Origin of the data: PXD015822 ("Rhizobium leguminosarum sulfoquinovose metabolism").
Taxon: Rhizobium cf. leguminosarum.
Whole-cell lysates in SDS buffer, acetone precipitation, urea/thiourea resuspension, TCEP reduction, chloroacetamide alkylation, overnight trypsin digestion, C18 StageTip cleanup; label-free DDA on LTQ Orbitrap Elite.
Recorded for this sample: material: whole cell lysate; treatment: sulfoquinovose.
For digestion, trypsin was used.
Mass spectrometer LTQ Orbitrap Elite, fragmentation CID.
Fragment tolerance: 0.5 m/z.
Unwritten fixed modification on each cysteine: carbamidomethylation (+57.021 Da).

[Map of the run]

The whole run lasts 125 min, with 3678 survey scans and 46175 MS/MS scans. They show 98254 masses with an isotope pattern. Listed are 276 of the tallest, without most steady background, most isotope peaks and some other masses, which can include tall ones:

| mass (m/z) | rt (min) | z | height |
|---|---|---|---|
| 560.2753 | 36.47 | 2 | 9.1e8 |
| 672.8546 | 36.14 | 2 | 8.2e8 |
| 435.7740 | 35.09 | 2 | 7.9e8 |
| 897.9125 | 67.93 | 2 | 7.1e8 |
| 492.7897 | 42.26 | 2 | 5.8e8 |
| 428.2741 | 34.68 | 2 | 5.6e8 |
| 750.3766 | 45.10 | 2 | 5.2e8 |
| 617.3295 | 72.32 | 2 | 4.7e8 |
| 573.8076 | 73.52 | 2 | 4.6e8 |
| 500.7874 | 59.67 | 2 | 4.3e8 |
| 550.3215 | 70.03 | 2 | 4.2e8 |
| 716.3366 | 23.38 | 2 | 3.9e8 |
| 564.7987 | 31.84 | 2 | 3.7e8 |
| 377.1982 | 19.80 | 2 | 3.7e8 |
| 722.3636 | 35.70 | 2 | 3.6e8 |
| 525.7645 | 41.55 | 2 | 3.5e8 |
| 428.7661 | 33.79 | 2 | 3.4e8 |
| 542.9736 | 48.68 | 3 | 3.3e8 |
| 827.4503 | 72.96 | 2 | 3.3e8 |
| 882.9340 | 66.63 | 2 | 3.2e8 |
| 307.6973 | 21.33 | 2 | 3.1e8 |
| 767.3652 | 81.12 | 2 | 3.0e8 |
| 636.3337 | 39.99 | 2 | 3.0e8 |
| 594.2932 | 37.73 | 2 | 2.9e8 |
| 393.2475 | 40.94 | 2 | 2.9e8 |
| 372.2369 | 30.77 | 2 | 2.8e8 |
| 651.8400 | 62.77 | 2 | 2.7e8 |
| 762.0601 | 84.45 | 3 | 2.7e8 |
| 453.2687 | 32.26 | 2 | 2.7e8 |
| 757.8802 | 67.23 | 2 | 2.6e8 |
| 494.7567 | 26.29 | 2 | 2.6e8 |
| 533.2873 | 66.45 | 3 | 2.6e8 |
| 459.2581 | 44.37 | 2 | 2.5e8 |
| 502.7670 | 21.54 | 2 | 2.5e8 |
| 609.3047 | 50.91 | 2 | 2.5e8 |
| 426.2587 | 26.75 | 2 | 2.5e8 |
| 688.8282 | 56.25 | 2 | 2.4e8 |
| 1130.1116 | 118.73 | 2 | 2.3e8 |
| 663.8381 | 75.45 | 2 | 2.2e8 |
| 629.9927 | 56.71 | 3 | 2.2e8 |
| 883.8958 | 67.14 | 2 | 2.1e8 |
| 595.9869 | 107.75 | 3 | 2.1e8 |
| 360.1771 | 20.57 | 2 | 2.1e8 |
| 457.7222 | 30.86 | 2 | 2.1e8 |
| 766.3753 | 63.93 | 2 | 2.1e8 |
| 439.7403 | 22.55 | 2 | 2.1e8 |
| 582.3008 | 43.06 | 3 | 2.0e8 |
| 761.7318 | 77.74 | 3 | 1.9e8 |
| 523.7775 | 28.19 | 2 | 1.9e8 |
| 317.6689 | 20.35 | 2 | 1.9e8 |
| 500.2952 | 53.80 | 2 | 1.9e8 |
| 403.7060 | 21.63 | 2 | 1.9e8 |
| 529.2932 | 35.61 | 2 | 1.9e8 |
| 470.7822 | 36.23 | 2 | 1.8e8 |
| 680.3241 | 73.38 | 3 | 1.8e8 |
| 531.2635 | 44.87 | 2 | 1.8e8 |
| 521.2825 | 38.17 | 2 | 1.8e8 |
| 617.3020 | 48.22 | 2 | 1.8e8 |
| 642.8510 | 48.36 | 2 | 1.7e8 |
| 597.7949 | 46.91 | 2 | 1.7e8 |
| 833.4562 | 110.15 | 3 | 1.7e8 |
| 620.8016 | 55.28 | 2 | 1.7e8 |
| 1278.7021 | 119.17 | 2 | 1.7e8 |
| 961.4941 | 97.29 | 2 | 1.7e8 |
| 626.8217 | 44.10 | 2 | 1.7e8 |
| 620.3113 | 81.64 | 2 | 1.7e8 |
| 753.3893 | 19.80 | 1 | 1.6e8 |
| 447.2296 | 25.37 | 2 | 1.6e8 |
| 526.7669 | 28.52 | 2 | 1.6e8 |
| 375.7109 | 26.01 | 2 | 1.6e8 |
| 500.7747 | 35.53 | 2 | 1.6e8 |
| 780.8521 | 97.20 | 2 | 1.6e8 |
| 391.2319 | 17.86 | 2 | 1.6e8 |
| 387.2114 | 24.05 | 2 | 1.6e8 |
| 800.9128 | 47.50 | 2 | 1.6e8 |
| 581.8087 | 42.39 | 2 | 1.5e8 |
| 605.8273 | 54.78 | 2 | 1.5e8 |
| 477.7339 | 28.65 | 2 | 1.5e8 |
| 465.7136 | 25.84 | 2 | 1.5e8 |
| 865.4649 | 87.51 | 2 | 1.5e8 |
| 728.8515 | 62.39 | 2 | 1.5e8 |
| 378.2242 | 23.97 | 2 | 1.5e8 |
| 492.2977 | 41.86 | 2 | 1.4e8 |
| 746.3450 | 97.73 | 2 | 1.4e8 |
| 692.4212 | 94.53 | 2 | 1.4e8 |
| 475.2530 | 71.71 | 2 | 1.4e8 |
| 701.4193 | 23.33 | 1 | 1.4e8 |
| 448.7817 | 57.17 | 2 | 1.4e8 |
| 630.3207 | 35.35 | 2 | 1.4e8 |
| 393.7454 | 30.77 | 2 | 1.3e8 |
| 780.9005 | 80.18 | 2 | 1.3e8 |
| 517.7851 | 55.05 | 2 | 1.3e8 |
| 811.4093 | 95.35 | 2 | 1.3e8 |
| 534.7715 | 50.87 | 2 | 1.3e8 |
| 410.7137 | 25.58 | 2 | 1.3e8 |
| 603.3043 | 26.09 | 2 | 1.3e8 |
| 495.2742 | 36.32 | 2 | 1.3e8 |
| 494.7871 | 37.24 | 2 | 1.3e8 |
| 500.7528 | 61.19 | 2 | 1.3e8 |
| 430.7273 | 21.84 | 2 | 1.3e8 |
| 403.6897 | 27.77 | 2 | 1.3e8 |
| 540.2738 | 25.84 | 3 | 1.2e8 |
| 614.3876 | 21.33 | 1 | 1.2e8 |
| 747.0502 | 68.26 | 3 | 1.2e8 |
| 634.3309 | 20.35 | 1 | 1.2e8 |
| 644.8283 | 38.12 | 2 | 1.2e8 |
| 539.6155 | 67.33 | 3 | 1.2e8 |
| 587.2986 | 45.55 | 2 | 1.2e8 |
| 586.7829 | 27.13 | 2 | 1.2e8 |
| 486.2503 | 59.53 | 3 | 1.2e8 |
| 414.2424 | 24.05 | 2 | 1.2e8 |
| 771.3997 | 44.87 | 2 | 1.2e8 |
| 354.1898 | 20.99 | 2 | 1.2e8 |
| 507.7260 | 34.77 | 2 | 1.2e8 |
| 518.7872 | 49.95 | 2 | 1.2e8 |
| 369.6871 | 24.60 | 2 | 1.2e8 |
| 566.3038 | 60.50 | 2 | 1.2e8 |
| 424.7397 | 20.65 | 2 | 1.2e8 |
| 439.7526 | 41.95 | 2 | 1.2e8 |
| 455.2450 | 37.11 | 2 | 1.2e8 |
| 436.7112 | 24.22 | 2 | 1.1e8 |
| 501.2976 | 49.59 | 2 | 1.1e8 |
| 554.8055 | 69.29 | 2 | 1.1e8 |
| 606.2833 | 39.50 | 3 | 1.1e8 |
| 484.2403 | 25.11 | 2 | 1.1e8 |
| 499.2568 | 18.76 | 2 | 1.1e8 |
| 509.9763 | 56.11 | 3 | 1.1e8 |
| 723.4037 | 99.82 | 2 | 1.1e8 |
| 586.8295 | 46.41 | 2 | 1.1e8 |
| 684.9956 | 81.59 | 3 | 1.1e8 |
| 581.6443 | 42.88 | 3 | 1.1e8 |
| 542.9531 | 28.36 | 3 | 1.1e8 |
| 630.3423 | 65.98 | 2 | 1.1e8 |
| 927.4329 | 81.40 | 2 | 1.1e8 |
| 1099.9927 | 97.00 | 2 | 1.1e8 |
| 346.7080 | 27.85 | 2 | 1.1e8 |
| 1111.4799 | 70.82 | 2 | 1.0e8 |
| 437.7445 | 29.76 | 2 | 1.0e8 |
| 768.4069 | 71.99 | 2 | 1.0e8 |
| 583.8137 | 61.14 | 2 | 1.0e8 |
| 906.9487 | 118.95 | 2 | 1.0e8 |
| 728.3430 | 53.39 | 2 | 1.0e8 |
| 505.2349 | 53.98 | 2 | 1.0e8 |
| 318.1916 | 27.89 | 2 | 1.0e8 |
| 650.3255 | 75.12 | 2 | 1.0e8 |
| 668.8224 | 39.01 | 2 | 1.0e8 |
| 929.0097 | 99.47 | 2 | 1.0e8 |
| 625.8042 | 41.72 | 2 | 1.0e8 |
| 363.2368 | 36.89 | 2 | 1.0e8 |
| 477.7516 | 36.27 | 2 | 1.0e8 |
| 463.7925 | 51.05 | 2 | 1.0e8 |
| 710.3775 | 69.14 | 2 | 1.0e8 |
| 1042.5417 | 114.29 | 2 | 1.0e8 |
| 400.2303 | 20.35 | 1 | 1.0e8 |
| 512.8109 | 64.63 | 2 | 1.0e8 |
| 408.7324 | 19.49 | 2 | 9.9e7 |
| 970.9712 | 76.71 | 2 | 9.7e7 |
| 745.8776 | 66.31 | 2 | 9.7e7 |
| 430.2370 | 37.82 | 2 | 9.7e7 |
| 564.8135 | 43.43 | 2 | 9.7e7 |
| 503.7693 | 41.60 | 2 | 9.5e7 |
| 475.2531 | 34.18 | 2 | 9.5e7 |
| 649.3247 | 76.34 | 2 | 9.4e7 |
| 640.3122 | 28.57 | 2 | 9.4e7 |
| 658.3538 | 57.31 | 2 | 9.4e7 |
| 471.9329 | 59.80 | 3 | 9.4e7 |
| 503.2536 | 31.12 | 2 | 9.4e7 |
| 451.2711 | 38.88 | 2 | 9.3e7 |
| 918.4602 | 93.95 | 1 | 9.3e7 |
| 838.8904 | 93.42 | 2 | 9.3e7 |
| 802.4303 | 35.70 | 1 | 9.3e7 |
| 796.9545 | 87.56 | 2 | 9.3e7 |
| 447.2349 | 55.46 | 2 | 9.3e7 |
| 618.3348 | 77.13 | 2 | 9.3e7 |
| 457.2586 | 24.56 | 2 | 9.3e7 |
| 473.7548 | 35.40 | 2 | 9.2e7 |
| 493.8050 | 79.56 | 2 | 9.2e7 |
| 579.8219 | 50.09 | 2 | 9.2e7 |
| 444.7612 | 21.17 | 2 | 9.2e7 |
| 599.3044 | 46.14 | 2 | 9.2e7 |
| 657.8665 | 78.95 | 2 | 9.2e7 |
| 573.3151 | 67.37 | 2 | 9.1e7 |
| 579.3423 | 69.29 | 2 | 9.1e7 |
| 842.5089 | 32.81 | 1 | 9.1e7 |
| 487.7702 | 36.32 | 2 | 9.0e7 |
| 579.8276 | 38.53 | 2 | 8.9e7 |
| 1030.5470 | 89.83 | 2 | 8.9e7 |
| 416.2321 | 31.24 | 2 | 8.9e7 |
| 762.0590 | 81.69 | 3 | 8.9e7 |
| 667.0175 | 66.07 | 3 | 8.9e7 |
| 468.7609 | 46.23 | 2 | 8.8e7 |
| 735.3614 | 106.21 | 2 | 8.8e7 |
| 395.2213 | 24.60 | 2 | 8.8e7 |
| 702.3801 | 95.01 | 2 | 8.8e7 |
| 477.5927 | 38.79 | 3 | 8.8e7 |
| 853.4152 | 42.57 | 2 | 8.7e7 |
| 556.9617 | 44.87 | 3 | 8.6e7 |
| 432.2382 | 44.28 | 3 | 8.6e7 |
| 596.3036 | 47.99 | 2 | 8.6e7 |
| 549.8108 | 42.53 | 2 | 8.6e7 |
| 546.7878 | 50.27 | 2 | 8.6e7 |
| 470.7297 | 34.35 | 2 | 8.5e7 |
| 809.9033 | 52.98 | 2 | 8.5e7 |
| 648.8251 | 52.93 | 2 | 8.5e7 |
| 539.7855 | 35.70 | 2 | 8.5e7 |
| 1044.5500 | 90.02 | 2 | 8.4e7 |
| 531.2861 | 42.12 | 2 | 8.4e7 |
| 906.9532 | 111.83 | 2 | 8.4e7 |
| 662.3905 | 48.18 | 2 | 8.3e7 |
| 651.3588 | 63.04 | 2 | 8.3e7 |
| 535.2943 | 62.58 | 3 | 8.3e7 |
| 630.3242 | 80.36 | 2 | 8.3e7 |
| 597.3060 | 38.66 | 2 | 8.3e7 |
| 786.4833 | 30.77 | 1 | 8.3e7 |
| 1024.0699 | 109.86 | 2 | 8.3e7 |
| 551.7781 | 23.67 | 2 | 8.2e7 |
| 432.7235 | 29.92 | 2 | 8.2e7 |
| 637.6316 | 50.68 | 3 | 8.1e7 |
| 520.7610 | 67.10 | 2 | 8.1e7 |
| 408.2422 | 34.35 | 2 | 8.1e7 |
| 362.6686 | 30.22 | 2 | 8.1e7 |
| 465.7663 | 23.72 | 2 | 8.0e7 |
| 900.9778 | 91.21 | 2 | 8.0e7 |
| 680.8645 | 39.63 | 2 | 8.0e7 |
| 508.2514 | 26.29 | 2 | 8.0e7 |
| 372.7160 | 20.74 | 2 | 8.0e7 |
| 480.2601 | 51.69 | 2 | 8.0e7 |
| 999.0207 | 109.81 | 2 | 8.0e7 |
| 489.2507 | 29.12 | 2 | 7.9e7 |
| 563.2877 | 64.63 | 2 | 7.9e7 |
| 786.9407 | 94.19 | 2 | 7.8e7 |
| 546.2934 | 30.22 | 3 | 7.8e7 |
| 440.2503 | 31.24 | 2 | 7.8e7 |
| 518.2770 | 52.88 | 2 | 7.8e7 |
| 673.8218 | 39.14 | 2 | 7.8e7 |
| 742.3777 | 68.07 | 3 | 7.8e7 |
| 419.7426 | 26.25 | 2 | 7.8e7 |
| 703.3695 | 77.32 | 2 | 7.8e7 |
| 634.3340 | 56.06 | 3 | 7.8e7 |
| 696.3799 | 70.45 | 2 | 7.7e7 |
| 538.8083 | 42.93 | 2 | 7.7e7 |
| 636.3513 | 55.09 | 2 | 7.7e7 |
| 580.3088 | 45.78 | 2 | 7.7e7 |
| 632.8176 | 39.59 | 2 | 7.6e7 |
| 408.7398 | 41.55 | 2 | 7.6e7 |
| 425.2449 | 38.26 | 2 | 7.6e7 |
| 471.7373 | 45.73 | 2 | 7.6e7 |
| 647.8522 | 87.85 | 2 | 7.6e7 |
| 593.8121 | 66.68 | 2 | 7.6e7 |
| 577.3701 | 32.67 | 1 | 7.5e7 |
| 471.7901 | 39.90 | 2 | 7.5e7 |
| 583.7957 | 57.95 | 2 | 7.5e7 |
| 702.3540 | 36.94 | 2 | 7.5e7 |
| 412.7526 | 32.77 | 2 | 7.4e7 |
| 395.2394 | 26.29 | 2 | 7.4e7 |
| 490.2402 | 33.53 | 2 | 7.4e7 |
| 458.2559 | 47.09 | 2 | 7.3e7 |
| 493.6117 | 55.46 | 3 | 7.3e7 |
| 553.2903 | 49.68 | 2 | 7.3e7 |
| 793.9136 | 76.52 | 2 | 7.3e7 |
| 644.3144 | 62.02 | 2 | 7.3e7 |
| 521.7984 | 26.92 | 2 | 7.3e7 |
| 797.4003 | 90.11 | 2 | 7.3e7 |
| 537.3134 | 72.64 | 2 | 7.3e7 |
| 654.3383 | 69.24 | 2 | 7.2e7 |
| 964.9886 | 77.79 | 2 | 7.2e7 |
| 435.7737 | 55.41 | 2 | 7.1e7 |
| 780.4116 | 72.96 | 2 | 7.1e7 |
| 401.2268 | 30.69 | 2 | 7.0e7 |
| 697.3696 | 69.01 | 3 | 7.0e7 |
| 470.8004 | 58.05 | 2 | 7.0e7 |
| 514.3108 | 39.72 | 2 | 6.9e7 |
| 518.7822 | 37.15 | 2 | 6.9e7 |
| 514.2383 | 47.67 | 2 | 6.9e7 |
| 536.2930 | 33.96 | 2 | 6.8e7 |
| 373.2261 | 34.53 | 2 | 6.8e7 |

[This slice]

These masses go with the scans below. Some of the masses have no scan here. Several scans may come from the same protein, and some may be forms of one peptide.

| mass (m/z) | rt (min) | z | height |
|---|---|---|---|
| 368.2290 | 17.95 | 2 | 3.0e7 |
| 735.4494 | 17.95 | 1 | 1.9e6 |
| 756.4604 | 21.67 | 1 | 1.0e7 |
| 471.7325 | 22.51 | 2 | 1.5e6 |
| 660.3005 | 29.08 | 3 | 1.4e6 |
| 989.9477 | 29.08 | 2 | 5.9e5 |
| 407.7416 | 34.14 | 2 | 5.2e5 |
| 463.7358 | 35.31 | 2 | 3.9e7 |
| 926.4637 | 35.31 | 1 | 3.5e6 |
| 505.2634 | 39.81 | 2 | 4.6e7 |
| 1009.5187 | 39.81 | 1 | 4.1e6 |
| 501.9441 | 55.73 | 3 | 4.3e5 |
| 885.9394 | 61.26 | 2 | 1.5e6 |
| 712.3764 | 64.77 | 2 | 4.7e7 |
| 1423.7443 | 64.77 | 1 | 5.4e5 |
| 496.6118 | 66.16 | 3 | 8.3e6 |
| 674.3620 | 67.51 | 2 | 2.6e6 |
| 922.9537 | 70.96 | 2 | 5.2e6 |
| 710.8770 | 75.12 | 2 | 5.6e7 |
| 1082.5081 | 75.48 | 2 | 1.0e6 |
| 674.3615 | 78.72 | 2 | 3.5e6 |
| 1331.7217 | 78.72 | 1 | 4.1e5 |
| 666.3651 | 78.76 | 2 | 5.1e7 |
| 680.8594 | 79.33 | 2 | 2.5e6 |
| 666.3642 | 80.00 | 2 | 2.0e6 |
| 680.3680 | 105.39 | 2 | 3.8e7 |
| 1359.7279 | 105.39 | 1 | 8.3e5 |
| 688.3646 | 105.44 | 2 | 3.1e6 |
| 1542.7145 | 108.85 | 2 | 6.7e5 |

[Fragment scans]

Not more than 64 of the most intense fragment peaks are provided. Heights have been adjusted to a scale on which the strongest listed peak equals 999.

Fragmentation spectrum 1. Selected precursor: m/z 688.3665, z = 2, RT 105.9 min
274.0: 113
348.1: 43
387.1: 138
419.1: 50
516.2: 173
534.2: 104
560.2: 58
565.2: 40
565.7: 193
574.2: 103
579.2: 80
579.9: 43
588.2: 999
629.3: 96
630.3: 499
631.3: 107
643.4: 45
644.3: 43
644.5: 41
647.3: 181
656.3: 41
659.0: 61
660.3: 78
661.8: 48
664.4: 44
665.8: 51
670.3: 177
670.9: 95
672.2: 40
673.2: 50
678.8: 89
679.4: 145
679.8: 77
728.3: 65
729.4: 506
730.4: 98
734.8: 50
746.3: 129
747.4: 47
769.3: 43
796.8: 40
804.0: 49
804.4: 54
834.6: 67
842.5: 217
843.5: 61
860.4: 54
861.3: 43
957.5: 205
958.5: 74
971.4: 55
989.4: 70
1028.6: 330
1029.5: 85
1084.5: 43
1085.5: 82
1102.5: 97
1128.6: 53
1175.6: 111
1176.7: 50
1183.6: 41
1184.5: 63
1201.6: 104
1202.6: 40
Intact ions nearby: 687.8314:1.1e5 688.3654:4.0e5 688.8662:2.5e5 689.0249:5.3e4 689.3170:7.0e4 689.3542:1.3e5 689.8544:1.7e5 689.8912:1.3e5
Suggested sequence: SIM[Oxidation]ADLVNEIVR, 99%
Protein: Trigger factor (tig, A0A2Z4Y9I1, Rhizobium leguminosarum)
Fragment ions:
y2 274.0
y3 387.1
y5 630.3
y6 729.4
y7 842.5
y8 957.5
y9 1028.6
y10 1175.6
y10++ 588.2
b3 348.1
b4 419.1
b5 534.2
b6 647.3
b7 746.3
b8 860.4
b9 989.4
b10 1102.5
b11 1201.6
y10-H2O++ 579.2
b6-H2O 629.3
b7-H2O 728.3
b9-H2O 971.4
b10-H2O 1084.5
b10-NH3 1085.5
b11-H2O 1183.6
b11-NH3 1184.5
b5-H2O or y4 516.2
p-H2O++ 679.4
y5 iso1 631.3
y6 iso1 730.4
b7 iso1 747.4
y7 iso1 843.5
y8 iso1 958.5
y9 iso1 1029.5
y10 iso1 1176.7
b11 iso1 1202.6

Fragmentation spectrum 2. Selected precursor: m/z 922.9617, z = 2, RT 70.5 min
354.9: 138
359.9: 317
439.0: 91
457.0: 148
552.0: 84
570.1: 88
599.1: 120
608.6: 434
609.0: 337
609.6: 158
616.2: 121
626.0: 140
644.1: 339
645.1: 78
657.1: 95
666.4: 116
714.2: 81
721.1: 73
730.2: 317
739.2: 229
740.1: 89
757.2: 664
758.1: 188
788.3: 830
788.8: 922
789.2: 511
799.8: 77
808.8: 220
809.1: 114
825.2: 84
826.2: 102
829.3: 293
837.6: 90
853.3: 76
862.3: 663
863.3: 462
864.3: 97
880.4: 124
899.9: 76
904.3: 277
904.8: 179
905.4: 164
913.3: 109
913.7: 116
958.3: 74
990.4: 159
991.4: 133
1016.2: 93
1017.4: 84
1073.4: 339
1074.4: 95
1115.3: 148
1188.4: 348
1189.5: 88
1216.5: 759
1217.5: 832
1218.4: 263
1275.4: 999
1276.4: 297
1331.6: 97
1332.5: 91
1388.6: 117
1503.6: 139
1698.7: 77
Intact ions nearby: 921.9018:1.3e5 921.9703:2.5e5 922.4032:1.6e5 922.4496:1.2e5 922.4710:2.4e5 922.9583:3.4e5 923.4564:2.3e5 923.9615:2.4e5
Suggested sequence: EVIDISDDEVNEQVLK, 99%
Protein: Trigger factor (tig, A0A2Z4Y9I1, Rhizobium leguminosarum)
Fragment ions:
y5 616.2
y6 730.2
y7 829.3
y8 958.3
y9 1073.4
y10 1188.4
y11 1275.4
y12 1388.6
y13 1503.6
y14++ 808.8
b4 457.0
b5 570.1
b6 657.1
b9 1016.2
b10 1115.3
y5-NH3 599.1
y14-H2O++ 799.8
b4-H2O 439.0
b5-H2O 552.0
p-H2O++ 913.7
y9 iso1 1074.4
y10 iso1 1189.5
y11 iso1 1276.4

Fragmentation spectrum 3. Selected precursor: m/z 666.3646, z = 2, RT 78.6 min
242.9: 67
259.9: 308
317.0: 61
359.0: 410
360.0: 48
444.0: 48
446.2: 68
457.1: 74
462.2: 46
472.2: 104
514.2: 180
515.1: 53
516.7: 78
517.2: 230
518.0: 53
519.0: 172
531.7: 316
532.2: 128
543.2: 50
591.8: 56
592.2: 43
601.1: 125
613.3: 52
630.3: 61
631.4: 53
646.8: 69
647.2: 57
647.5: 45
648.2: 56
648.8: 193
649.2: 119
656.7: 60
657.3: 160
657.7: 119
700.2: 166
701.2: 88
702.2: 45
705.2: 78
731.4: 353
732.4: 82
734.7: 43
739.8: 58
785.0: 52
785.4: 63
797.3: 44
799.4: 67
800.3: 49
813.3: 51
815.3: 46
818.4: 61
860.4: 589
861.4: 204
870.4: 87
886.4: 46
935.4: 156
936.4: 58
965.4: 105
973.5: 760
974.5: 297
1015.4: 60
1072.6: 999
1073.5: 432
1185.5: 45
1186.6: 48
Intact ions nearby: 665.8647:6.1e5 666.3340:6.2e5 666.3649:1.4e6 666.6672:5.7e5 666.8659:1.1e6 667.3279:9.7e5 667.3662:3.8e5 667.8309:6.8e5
Suggested sequence: MQVIETLAEGLK, 99%
Protein: Trigger factor (tig, A0A2Z4Y9I1, Rhizobium leguminosarum)
Fragment ions:
y3 317.0
y4 446.2
y5 517.2
y6 630.3
y7 731.4
y8 860.4
y9 973.5
y10 1072.6
b3 359.0
b4 472.2
b7 815.3
b8 886.4
b9 1015.4
b11 1185.5
y6-NH3 613.3
b7-H2O 797.3
a4 444.0
b2 or y2 259.9
b5 or y11++ 601.1
p-H2O++ 657.3
b3 iso1 360.0
y5 iso1 518.0
y7 iso1 732.4
y8 iso1 861.4
y9 iso1 974.5
y10 iso1 1073.5

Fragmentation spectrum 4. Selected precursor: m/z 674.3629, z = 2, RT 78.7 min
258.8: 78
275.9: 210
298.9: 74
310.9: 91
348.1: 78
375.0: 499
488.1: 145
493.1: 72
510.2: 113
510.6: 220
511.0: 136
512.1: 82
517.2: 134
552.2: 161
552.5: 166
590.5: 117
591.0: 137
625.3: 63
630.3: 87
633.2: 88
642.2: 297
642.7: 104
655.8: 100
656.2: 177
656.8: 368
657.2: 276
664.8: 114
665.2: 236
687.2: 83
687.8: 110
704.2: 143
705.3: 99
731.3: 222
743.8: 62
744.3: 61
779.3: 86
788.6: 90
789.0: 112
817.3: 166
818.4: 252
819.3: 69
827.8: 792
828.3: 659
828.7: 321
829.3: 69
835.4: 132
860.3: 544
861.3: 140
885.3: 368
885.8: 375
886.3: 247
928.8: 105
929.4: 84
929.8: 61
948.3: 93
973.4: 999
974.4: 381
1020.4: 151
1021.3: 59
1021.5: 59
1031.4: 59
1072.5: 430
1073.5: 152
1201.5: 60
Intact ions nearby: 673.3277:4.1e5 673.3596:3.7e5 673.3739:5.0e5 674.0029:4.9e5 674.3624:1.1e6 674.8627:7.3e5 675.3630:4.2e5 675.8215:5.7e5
Compared with scan 3, the neutral mass is about 16.00 Da heavier. Recurring here: that scan's y5, y6, y7, y8, y9 and y10. Moved by the same mass: scan 3's b3 to 375.0, b4 to 488.1, b9 to 1031.4, b11 to 1201.5.
Suggested sequence: M[Oxidation]QVIETLAEGLK, 99%
Protein: Trigger factor (tig, A0A2Z4Y9I1, Rhizobium leguminosarum)
Fragment ions:
y5 517.2
y6 630.3
y7 731.3
y8 860.3
y9 973.4
y10 1072.5
b2 275.9
b3 375.0
b4 488.1
b9 1031.4
b11 1201.5
y3-H2O 298.9
b2-NH3 258.8
b8-NH3 885.3
p-H2O++ 665.2
y8 iso1 861.3
y9 iso1 974.4
y10 iso1 1073.5

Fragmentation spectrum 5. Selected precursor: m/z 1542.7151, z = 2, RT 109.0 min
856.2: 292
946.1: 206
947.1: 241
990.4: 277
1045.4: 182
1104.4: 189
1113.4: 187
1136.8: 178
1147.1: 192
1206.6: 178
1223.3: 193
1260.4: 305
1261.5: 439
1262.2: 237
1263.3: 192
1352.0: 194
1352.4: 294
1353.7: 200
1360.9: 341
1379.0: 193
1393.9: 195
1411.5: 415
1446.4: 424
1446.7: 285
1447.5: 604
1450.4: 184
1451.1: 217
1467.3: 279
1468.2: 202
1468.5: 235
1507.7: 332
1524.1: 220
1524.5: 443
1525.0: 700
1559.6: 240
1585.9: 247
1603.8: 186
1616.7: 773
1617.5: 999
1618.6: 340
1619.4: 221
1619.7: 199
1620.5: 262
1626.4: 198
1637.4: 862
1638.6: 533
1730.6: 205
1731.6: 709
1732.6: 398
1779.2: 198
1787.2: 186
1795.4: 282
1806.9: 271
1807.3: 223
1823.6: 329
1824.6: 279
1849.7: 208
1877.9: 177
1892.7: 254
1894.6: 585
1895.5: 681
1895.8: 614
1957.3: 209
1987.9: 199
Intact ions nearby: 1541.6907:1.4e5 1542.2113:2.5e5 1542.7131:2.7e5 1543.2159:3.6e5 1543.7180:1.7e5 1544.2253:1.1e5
Suggested sequence: FETPTSLVDAEYN[Deamidated]GIWSQVNNDLAQSGK, 35%; FETPTSLVDAEYNGIWSQ[Deamidated]VNNDLAQSGK, 20%; FETPTSLVDAEYNGIWSQVN[Deamidated]NDLAQSGK, 10%; FETPTSLVDAEYNGIWSQVNN[Deamidated]DLAQSGK, 10%
Localization is not certain.
Protein: a variant or close relative of Trigger factor (tig, A0A2Z4Y9I1, Rhizobium leguminosarum), if the peptide is right
Fragment ions, assuming the first:
y9 946.1
y10 1045.4
y12 1260.4
y13 1446.4
y14 1559.6
y15 1616.7
y16 1731.6
y17 1894.6
b9 990.4
b13-H2O 1450.4
b15-H2O 1620.5
y16 iso1 1732.6
y17 iso1 1895.5

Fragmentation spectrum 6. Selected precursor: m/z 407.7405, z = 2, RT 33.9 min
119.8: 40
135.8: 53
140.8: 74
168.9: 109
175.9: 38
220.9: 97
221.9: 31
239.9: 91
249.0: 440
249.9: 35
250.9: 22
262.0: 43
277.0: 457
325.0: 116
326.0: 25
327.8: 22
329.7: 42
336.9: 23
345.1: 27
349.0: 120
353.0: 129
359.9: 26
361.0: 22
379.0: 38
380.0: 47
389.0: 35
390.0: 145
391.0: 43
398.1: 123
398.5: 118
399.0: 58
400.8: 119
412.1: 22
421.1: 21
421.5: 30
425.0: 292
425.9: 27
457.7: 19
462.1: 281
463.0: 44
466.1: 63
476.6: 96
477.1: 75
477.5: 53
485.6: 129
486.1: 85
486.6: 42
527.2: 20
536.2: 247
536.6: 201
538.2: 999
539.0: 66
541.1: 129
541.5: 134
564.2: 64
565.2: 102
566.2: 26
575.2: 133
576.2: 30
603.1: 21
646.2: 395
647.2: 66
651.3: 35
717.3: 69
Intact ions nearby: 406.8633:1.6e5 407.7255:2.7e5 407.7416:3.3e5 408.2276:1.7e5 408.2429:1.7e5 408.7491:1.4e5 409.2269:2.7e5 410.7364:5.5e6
Suggested sequence: PAAILSSR, 99%
Protein: Trigger factor (tig, A0A2Z4Y9I1, Rhizobium leguminosarum)
Fragment ions:
y2 262.0
y3 349.0
y4 462.1
y5 575.2
y6 646.2
y7 717.3
b2 168.9
b3 239.9
b4 353.0
b5 466.1
a2 140.8
a4 325.0
p-H2O++ 398.5
y4 iso1 463.0
y5 iso1 576.2
y6 iso1 647.2

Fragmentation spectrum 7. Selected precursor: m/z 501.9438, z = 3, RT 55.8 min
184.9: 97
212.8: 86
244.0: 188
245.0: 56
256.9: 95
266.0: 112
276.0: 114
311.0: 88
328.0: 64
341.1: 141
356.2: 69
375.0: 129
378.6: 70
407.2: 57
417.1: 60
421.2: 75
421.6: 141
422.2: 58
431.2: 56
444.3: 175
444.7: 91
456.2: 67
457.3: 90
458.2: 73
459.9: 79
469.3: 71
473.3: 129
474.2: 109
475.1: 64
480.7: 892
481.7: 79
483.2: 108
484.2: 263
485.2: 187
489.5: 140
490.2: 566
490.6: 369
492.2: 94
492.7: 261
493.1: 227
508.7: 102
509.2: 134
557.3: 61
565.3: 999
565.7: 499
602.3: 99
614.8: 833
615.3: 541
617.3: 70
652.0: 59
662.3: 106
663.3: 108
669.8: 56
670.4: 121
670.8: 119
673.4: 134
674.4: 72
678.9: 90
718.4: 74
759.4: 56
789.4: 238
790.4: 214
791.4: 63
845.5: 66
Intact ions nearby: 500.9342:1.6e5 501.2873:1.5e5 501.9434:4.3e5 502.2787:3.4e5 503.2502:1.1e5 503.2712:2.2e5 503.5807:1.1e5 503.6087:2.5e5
Relative to scan 4, the neutral mass is about 156.10 Da heavier. The peaks in common include scan 4's b2 and b3. Shifted by that mass: scan 4's y5 to 673.4 (y6 here).
Suggested sequence: M[Oxidation]QVIETLAEGLKR, 99%
Protein: Trigger factor (tig, A0A2Z4Y9I1, Rhizobium leguminosarum)
Fragment ions:
y4 473.3
y5 602.3
y6 673.4
y8++ 444.3
y9++ 509.2
y10++ 565.3
y11++ 614.8
y12++ 678.9
b2 276.0
b3 375.0
b5 617.3
b6 718.4
y4-NH3 456.2
b7-H2O++ 407.2
y6 iso1 674.4

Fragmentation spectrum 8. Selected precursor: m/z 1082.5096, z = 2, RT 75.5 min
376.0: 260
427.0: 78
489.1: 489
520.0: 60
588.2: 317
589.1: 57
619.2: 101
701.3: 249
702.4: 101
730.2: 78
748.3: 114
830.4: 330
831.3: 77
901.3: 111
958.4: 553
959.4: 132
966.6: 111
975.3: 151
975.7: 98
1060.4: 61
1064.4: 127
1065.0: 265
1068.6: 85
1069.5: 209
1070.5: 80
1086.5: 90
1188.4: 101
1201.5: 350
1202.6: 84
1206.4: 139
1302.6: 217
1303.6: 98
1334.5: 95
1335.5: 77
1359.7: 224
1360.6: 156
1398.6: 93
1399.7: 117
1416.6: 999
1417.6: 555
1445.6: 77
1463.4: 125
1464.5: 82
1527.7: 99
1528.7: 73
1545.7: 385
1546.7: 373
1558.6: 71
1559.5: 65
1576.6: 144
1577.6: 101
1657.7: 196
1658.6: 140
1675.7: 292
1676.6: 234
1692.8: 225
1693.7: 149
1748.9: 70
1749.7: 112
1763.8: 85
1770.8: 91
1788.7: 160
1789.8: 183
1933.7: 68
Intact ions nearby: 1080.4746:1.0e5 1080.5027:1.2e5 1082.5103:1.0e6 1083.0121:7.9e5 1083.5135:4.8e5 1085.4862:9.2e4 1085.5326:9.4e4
Suggested sequence: VDGEAFEGGTDQGAELVLGSGR, 99%
Protein: Trigger factor (tig, A0A2Z4Y9I1, Rhizobium leguminosarum)
Fragment ions:
y4 376.0
y5 489.1
y6 588.2
y7 701.3
y8 830.4
y9 901.3
y10 958.4
y11 1086.5
y12 1201.5
y13 1302.6
y14 1359.7
y15 1416.6
y16 1545.7
y17 1692.8
y18 1763.8
y20++ 975.3
b6 619.2
b7 748.3
b12 1206.4
b14 1334.5
b15 1463.4
b16 1576.6
b18 1788.7
y11-NH3 1069.5
y15-H2O 1398.6
y16-H2O 1527.7
b7-H2O 730.2
b11-H2O 1060.4
b12-H2O 1188.4
b15-H2O 1445.6
b16-H2O 1558.6
b17-H2O 1657.7
b18-H2O 1770.8
b17 or y17-NH3 1675.7
y6 iso1 589.1
y7 iso1 702.4
y8 iso1 831.3
y10 iso1 959.4
y11-NH3 iso1 1070.5
y12 iso1 1202.6
y13 iso1 1303.6
b14 iso1 1335.5
y14 iso1 1360.6
y15 iso1 1417.6
b15 iso1 1464.5
y16 iso1 1546.7
b16 iso1 1577.6
y17 iso1 1693.7
b18 iso1 1789.8

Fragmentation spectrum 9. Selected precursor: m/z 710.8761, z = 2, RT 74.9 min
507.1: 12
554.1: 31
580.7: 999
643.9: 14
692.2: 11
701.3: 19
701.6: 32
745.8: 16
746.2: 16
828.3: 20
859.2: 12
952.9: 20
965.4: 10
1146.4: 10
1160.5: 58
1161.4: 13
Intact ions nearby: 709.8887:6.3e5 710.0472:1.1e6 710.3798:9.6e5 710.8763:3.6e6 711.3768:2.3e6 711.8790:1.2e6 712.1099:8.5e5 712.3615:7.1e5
Suggested sequence: FIPGFEDQLVGAK, 65%
Protein: a variant or close relative of Trigger factor (tig, A0A2Z4Y9I1, Rhizobium leguminosarum), if the peptide is right
Fragment ions:
y11 1160.5
y11++ 580.7
b10 1146.4
p-H2O++ 701.6
y11 iso1 1161.4

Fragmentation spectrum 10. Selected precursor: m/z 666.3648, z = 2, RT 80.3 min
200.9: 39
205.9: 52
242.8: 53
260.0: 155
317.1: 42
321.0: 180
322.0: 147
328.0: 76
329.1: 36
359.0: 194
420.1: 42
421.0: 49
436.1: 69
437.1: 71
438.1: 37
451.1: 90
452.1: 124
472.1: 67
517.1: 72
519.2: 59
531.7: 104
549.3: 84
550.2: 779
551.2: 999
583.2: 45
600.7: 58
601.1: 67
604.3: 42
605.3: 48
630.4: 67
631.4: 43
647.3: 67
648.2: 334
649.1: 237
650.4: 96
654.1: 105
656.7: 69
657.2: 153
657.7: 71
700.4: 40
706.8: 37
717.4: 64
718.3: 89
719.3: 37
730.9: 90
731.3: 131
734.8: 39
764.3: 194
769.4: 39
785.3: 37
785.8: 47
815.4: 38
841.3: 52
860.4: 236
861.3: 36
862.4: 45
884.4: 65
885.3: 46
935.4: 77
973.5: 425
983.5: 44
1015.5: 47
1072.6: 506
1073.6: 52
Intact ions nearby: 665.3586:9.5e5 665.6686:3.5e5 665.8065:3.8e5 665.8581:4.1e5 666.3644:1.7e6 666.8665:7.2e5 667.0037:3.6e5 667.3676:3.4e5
Same precursor as scan 3, but 2 min later. Shared peaks include that scan's b9, y3, y5, y6, y7, y8, y9 and y10.
Suggested sequence: MQVIETLAEGLK, 99%
Protein: Trigger factor (tig, A0A2Z4Y9I1, Rhizobium leguminosarum)
Fragment ions:
y3 317.1
y5 517.1
y6 630.4
y7 731.3
y8 860.4
y9 973.5
y10 1072.6
y11++ 600.7
b2 260.0
b3 359.0
b4 472.1
b5 601.1
b7 815.4
b9 1015.5
b5-H2O 583.2
p-H2O++ 657.2
y8 iso1 861.3
y10 iso1 1073.6

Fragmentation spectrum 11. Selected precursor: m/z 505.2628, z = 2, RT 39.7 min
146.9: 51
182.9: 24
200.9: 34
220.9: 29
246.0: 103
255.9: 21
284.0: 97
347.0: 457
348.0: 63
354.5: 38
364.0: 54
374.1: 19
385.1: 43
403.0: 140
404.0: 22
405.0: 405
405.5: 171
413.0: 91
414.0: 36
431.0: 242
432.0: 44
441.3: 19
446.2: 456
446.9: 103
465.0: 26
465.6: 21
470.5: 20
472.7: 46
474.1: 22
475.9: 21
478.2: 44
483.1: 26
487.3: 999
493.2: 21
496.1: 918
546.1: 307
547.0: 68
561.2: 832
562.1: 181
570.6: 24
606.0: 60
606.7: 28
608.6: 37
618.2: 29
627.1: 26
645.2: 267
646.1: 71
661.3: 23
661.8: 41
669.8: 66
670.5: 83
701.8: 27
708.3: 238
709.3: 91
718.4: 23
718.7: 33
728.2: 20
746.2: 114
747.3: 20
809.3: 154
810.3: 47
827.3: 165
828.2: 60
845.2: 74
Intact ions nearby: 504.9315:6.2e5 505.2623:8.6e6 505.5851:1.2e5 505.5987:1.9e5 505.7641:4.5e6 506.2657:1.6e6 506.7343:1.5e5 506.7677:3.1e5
Suggested sequence: EATFDVTVK, 99%
Protein: a variant or close relative of Trigger factor (tig, A0A2Z4Y9I1, Rhizobium leguminosarum)
Fragment ions:
y2 246.0
y3 347.0
y4 446.2
y5 561.2
y6 708.3
y7 809.3
y7++ 405.0
b2-H2O 182.9
b3-H2O 284.0
b4-H2O 431.0
b5-H2O 546.1
b6-H2O 645.2
b7-H2O 746.2
b8-H2O 845.2
p-H2O++ 496.1
b4-H2O iso1 432.0
b5-H2O iso1 547.0
y5 iso1 562.1
b6-H2O iso1 646.1
y6 iso1 709.3
b7-H2O iso1 747.3
y7 iso1 810.3

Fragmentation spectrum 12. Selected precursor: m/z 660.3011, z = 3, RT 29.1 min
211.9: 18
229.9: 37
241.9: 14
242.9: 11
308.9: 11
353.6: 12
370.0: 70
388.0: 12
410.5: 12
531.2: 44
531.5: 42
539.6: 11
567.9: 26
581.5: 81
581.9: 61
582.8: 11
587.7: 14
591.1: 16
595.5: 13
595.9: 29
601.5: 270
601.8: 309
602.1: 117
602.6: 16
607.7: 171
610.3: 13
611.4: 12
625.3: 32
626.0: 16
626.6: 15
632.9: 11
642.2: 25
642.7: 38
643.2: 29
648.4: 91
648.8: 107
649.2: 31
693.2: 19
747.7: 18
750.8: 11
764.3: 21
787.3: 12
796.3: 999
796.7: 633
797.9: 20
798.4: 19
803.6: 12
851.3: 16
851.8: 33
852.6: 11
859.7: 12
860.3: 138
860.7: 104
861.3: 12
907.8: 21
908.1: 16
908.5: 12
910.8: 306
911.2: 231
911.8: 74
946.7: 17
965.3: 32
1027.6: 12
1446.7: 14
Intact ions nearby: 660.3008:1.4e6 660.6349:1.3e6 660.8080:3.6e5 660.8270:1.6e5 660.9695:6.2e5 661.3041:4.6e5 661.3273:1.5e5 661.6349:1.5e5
Suggested sequence: SATQPEIAMTEDKDEADK, 99%
Protein: Trigger factor (tig, A0A2Z4Y9I1, Rhizobium leguminosarum)
Fragment ions:
y14++ 796.3
y14+++ 531.5
y15++ 860.3
y16++ 910.8
y16+++ 607.7
y16-H2O+++ 601.8
b4-H2O 370.0

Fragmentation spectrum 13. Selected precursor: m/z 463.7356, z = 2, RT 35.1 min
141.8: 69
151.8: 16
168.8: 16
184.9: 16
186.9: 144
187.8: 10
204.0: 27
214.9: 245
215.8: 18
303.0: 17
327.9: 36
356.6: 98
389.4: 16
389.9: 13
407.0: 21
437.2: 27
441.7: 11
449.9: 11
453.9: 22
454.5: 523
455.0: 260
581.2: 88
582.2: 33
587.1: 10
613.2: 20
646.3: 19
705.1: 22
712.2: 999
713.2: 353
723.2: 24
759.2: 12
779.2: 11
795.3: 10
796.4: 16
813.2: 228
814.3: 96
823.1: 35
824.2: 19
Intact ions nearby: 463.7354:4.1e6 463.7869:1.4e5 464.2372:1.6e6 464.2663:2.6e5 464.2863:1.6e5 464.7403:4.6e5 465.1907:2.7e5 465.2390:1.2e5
Suggested sequence: ITMDYVGK, 95%
Protein: Trigger factor (tig, A0A2Z4Y9I1, Rhizobium leguminosarum)
Fragment ions:
y2 204.0
y5 581.2
y6 712.2
y6++ 356.6
y7 813.2
y7++ 407.0
b2 214.9
b6 723.2
b3-H2O 327.9
b6-H2O 705.1
a2 or y2-NH3 186.9
p-H2O++ 454.5
y5 iso1 582.2
y6 iso1 713.2
y7 iso1 814.3

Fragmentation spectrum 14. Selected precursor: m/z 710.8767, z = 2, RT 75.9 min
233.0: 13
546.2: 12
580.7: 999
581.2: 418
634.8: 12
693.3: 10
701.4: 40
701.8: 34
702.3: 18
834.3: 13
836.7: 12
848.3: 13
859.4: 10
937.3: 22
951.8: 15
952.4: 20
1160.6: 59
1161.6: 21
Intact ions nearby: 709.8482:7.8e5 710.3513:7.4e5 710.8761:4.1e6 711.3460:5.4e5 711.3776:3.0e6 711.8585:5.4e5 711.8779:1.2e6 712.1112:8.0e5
Suggested sequence: FIPGFEDQLVGAK, 35%
Protein: a variant or close relative of Trigger factor (tig, A0A2Z4Y9I1, Rhizobium leguminosarum), if the peptide is right
Fragment ions:
y11 1160.6
y11++ 580.7
p-H2O++ 701.8
y11 iso1 1161.6

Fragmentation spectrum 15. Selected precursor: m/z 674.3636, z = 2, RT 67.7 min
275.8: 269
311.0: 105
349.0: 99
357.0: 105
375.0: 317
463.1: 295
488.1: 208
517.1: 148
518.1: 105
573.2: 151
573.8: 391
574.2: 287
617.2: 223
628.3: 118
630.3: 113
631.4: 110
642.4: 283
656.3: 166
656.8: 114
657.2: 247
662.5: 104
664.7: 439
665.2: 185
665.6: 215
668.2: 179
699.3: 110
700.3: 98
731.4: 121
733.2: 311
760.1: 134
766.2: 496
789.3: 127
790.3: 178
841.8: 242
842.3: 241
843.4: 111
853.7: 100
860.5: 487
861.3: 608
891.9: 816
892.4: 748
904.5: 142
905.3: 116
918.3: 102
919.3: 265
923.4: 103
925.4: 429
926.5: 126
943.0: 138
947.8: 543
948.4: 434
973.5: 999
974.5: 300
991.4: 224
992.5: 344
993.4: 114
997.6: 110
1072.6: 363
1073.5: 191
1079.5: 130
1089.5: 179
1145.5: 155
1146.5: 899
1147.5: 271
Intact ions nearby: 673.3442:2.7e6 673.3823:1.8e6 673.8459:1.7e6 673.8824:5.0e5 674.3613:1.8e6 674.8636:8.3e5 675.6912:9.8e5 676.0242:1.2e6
Same precursor as scan 4, but 11 min earlier. Recurring here: that scan's b3, b4, y5, y6, y7, y8, y9 and y10.
Suggested sequence: M[Oxidation]QVIETLAEGLK, 99%
Protein: Trigger factor (tig, A0A2Z4Y9I1, Rhizobium leguminosarum)
Fragment ions:
y5 517.1
y6 630.3
y7 731.4
y8 860.5
y9 973.5
y10 1072.6
b3 375.0
b4 488.1
b5 617.2
b3-H2O 357.0
p-H2O++ 665.2
y9 iso1 974.5
y10 iso1 1073.5

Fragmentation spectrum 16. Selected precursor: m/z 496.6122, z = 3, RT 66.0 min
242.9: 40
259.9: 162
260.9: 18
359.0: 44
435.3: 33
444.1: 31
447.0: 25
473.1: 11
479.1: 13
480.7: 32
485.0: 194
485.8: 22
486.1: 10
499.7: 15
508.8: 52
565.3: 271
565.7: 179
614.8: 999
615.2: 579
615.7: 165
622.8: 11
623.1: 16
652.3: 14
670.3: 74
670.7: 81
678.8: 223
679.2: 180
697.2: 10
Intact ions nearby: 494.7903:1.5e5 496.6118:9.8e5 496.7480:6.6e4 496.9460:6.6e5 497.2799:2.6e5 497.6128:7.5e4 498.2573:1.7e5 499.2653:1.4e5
Compared with scan 7, the neutral mass is about 15.99 Da lighter. Recurring here: scan 7's y9++, y10++, y11++ and y12++. Moved by the same mass: that scan's b2 to 259.9, b3 to 359.0.
Suggested sequence: MQVIETLAEGLKR, 99%
Protein: Trigger factor (tig, A0A2Z4Y9I1, Rhizobium leguminosarum)
Fragment ions:
y9++ 508.8
y10++ 565.3
y11++ 614.8
y12++ 678.8
b2 259.9
b3 359.0
b2-NH3 242.9

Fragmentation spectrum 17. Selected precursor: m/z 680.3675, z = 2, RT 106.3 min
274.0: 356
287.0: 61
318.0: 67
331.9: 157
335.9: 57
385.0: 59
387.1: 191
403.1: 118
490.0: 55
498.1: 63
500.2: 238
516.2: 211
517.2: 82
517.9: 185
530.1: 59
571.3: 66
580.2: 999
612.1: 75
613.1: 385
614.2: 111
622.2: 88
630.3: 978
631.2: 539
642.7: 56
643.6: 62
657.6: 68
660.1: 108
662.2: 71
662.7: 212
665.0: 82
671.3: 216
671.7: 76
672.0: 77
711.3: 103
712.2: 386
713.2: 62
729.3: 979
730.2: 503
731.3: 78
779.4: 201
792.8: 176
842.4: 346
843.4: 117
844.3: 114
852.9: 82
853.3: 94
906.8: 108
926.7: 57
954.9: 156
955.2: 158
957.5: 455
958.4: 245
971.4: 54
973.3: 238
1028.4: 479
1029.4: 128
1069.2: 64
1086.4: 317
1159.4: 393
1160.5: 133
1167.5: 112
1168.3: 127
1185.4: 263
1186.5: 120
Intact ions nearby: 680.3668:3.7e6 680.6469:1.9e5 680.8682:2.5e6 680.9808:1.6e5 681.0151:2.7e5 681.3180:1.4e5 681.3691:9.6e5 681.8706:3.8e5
Against scan 1, the neutral mass is about 16.00 Da lighter. The peaks in common include that scan's y2, y3, y5, y6, y7, y8 and y9. Shifted by that mass: scan 1's b3 to 331.9, b4 to 403.1, b5 to 517.9, b8 to 844.3, b9 to 973.3.
Suggested sequence: SIMADLVNEIVR, 99%
Protein: Trigger factor (tig, A0A2Z4Y9I1, Rhizobium leguminosarum)
Fragment ions:
y2 274.0
y3 387.1
y4 516.2
y5 630.3
y6 729.3
y7 842.4
y8 957.5
y9 1028.4
y10 1159.4
y10++ 580.2
b3 331.9
b4 403.1
b5 517.9
b8 844.3
b9 973.3
b10 1086.4
b11 1185.4
y4-H2O 498.1
y5-H2O 612.1
y6-H2O 711.3
y10-H2O++ 571.3
b4-H2O 385.0
b5-H2O 500.2
b6-H2O 613.1
b9-H2O 955.2
b10-NH3 1069.2
b11-H2O 1167.5
a5 490.0
b7-H2O or y6-NH3 712.2
p-H2O++ 671.3
y4 iso1 517.2
b6-H2O iso1 614.2
y7 iso1 843.4
y8 iso1 958.4
y9 iso1 1029.4
y10 iso1 1160.5
b11 iso1 1186.5

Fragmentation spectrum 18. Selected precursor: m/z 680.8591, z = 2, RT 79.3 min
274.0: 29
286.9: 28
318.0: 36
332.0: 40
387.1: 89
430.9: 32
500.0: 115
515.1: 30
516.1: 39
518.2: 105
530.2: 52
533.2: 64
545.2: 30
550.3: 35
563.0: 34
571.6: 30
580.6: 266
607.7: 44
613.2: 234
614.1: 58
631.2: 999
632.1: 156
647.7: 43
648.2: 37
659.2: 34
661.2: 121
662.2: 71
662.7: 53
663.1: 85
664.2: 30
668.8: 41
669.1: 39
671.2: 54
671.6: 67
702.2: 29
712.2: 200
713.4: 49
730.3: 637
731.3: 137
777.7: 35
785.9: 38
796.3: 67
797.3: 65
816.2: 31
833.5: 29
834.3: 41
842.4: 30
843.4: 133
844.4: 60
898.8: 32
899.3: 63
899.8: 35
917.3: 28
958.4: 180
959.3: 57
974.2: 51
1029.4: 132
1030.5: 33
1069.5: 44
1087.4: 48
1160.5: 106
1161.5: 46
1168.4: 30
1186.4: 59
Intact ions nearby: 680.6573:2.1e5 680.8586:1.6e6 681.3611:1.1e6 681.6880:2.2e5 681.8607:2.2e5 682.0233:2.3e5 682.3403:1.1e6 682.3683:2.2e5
Suggested sequence: SIMADLVN[Deamidated]EIVR, 45%
Protein: Trigger factor (tig, A0A2Z4Y9I1, Rhizobium leguminosarum), if the peptide is right
Fragment ions:
y2 274.0
y3 387.1
y4 516.1
y6 730.3
y7 843.4
y8 958.4
y9 1029.4
y10 1160.5
y10++ 580.6
b3 332.0
b5 518.2
b10 1087.4
b11 1186.4
b5-H2O 500.0
b6-H2O 613.2
b10-H2O 1069.5
b11-H2O 1168.4
y5 or b6 631.2
b7-H2O or y6-H2O 712.2
b6-H2O iso1 614.1
y6 iso1 731.3
y7 iso1 844.4
y8 iso1 959.3
y9 iso1 1030.5
y10 iso1 1161.5

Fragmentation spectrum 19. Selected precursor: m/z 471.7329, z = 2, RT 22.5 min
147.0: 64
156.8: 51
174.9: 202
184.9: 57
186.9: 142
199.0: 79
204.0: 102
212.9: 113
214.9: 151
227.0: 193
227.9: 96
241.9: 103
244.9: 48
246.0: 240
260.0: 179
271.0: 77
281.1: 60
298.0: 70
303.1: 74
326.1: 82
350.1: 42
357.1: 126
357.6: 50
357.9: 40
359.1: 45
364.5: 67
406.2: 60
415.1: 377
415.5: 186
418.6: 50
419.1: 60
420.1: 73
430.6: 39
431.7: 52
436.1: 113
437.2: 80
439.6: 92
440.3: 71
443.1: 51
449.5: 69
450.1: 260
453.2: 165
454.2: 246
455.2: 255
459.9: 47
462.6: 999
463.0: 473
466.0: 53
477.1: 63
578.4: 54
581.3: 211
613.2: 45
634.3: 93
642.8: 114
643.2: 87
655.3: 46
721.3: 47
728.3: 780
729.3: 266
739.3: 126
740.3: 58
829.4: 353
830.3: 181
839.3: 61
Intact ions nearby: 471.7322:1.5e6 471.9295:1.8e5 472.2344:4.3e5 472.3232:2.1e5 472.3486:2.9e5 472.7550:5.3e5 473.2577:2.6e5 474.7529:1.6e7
Against scan 13, this peptide measures about 15.99 Da heavier. Shared peaks include that scan's y2 and y5. Moved by the same mass, divided by the ion's charge: scan 13's b6 to 739.3, y6 to 728.3, y7 to 829.4, y7++ to 415.1.
Suggested sequence: ITM[Oxidation]DYVGK, 99%
Protein: Trigger factor (tig, A0A2Z4Y9I1, Rhizobium leguminosarum)
Fragment ions:
y1 147.0
y2 204.0
y3 303.1
y5 581.3
y6 728.3
y7 829.4
y7++ 415.1
b4 477.1
b6 739.3
b6-H2O 721.3
p-H2O++ 462.6
y6 iso1 729.3
b6 iso1 740.3
y7 iso1 830.3

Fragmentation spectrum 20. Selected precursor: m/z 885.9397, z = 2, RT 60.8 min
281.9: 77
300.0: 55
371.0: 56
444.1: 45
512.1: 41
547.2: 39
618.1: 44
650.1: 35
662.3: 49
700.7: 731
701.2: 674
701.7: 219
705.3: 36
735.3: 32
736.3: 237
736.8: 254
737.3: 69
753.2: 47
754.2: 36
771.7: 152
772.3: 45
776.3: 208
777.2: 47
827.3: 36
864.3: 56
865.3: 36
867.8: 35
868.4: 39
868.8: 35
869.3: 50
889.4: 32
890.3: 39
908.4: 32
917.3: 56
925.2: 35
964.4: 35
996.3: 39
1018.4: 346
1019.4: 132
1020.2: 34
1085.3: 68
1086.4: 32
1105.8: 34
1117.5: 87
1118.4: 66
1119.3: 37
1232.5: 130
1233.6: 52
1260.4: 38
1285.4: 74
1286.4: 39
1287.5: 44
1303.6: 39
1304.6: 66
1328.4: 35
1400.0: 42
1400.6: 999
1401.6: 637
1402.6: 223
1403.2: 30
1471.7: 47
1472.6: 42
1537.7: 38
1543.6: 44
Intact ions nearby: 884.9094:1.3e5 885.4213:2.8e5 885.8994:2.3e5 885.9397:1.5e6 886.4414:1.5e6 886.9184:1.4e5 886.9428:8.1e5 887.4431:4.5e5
Suggested sequence: EVAAPADVEINDELASK, 99%
Protein: Trigger factor (tig, A0A2Z4Y9I1, Rhizobium leguminosarum)
Fragment ions:
y5 547.2
y6 662.3
y7 776.3
y8 889.4
y9 1018.4
y10 1117.5
y11 1232.5
y12 1303.6
y13 1400.6
y13++ 700.7
y14 1471.7
y14++ 736.8
y15++ 771.7
b3 300.0
b4 371.0
b8 753.2
b15 1537.7
y12-H2O 1285.4
b8-H2O 735.3
b9-H2O 864.3
y7 iso1 777.2
b9-H2O iso1 865.3
y9 iso1 1019.4
y10 iso1 1118.4
y11 iso1 1233.6
y12-H2O iso1 1286.4
y13 iso1 1401.6
y14 iso1 1472.6

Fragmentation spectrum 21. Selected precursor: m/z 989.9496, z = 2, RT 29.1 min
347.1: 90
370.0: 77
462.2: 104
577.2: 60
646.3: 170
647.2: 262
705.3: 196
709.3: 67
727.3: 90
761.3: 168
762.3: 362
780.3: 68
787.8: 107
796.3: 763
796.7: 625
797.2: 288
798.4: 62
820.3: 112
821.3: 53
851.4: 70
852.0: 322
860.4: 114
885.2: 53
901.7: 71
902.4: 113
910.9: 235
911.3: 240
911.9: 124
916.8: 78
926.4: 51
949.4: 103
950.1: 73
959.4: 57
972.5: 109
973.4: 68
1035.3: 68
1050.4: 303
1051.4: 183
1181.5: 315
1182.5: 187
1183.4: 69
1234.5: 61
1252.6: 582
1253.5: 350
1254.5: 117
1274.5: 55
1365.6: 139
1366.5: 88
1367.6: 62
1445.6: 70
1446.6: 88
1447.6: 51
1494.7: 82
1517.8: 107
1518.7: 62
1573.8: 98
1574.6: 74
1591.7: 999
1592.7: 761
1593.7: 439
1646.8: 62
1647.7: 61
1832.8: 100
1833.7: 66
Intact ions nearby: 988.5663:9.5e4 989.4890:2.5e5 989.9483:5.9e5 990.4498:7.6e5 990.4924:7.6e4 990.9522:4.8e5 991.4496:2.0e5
Same neutral mass as scan 12, in a different charge state and at about the same time. Shared peaks include that scan's y14++, y15++ and y16++.
Suggested sequence: SATQPEIAMTEDKDEADK, 99%
Protein: Trigger factor (tig, A0A2Z4Y9I1, Rhizobium leguminosarum)
Fragment ions:
y4 462.2
y5 577.2
y6 705.3
y7 820.3
y8 949.4
y9 1050.4
y10 1181.5
y11 1252.6
y12 1365.6
y13 1494.7
y14 1591.7
y14++ 796.3
y15++ 860.4
y16++ 910.9
b7 727.3
b12 1274.5
b14 1517.8
b15 1646.8
b17 1832.8
y11-H2O 1234.5
y14-H2O 1573.8
y15-H2O++ 851.4
b4-H2O 370.0
b7-H2O 709.3
b8-H2O 780.3
y7 iso1 821.3
y9 iso1 1051.4
y10 iso1 1182.5
y11 iso1 1253.5
y12 iso1 1366.5
b14 iso1 1518.7
y14 iso1 1592.7
b15 iso1 1647.7
b17 iso1 1833.7

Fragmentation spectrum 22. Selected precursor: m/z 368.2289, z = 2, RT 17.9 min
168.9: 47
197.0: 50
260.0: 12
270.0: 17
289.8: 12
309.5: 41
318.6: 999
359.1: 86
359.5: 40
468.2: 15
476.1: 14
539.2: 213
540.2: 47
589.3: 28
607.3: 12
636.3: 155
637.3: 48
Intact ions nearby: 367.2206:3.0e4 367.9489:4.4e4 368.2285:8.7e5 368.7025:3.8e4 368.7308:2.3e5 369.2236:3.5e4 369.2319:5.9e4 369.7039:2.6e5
Suggested sequence: VPAAHLK, 99%
Protein: Trigger factor (tig, A0A2Z4Y9I1, Rhizobium leguminosarum)
Fragment ions:
y5 539.2
y6 636.3
y6++ 318.6
b2 197.0
b5 476.1
b6 589.3
a2 168.9
p-H2O++ 359.1
y5 iso1 540.2
y6 iso1 637.3

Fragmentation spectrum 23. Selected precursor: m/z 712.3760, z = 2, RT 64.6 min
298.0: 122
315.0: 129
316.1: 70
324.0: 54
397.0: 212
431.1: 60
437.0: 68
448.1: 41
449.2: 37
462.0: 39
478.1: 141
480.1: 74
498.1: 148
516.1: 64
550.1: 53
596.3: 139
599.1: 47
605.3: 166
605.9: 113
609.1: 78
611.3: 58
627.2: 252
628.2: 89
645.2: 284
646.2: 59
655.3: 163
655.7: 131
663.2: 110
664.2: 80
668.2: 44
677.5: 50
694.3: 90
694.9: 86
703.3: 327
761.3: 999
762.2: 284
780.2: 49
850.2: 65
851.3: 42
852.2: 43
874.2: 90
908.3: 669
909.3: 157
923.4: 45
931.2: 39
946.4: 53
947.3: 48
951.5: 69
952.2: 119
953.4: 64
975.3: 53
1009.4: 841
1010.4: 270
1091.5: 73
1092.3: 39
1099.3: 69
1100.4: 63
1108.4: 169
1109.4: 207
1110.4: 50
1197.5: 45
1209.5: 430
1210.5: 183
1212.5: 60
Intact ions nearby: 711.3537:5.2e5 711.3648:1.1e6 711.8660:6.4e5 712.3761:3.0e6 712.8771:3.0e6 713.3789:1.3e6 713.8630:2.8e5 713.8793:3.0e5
Suggested sequence: TITVTFPADYPAK, 99%
Protein: Trigger factor (tig, A0A2Z4Y9I1, Rhizobium leguminosarum)
Fragment ions:
y3 315.0
y4 478.1
y6 664.2
y7 761.3
y8 908.3
y9 1009.4
y10 1108.4
y11 1209.5
y11++ 605.3
b3 316.1
b5 516.1
b6 663.2
b9 946.4
b10 1109.4
y11-H2O++ 596.3
b4-H2O 397.0
b5-H2O 498.1
b6-H2O 645.2
b3-H2O or y3-NH3 298.0
p-H2O++ 703.3
y7 iso1 762.2
y8 iso1 909.3
y9 iso1 1010.4
b10 iso1 1110.4
y11 iso1 1210.5

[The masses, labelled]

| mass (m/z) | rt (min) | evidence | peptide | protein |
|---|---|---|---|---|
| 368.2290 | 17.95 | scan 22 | VPAAHLK | tig |
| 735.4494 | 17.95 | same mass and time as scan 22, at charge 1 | VPAAHLK | tig |
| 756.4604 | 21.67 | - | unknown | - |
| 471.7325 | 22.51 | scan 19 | ITM[Oxidation]DYVGK | tig |
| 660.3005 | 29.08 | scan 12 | SATQPEIAMTEDKDEADK | tig |
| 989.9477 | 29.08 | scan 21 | SATQPEIAMTEDKDEADK | tig |
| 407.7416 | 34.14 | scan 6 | PAAILSSR | tig |
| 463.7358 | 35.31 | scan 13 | ITMDYVGK | tig |
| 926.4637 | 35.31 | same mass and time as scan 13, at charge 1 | ITMDYVGK | tig |
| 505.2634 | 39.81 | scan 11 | EATFDVTVK | a variant or close relative of tig |
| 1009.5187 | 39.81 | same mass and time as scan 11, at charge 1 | EATFDVTVK | a variant or close relative of tig |
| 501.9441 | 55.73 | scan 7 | M[Oxidation]QVIETLAEGLKR | tig |
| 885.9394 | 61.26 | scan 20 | EVAAPADVEINDELASK | tig |
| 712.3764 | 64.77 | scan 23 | TITVTFPADYPAK | tig |
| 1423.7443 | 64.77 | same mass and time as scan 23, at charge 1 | TITVTFPADYPAK | tig |
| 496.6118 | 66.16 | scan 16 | MQVIETLAEGLKR | tig |
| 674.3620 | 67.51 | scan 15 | M[Oxidation]QVIETLAEGLK | tig |
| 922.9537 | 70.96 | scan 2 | EVIDISDDEVNEQVLK | tig |
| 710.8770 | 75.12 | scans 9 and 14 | FIPGFEDQLVGAK (uncertain) | a variant or close relative of tig, if the peptide is right |
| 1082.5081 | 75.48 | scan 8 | VDGEAFEGGTDQGAELVLGSGR | tig |
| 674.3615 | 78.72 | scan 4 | M[Oxidation]QVIETLAEGLK | tig |
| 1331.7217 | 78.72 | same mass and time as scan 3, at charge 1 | MQVIETLAEGLK | tig |
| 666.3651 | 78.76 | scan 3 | MQVIETLAEGLK | tig |
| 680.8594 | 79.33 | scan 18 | SIMADLVN[Deamidated]EIVR (only a guess) | tig, if the peptide is right |
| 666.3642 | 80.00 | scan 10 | MQVIETLAEGLK | tig |
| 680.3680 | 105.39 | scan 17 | SIMADLVNEIVR | tig |
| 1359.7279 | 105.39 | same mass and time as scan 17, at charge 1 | SIMADLVNEIVR | tig |
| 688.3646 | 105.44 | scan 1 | SIM[Oxidation]ADLVNEIVR | tig |
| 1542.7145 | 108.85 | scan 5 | FETPTSLVDAEYN[Deamidated]GIWSQVNNDLAQSGK (only a guess) | a variant or close relative of tig, if the peptide is right |

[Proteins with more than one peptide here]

- Scans 1, 2, 3, 4, 6, 7, 8, 10, 11, 12, 13, 15, 16, 17, 19, 20, 21, 22 and 23: 12 peptides of Trigger factor (tig, A0A2Z4Y9I1, Rhizobium leguminosarum) or of its close relatives. Scans 5, 9, 14 and 18 may belong here too.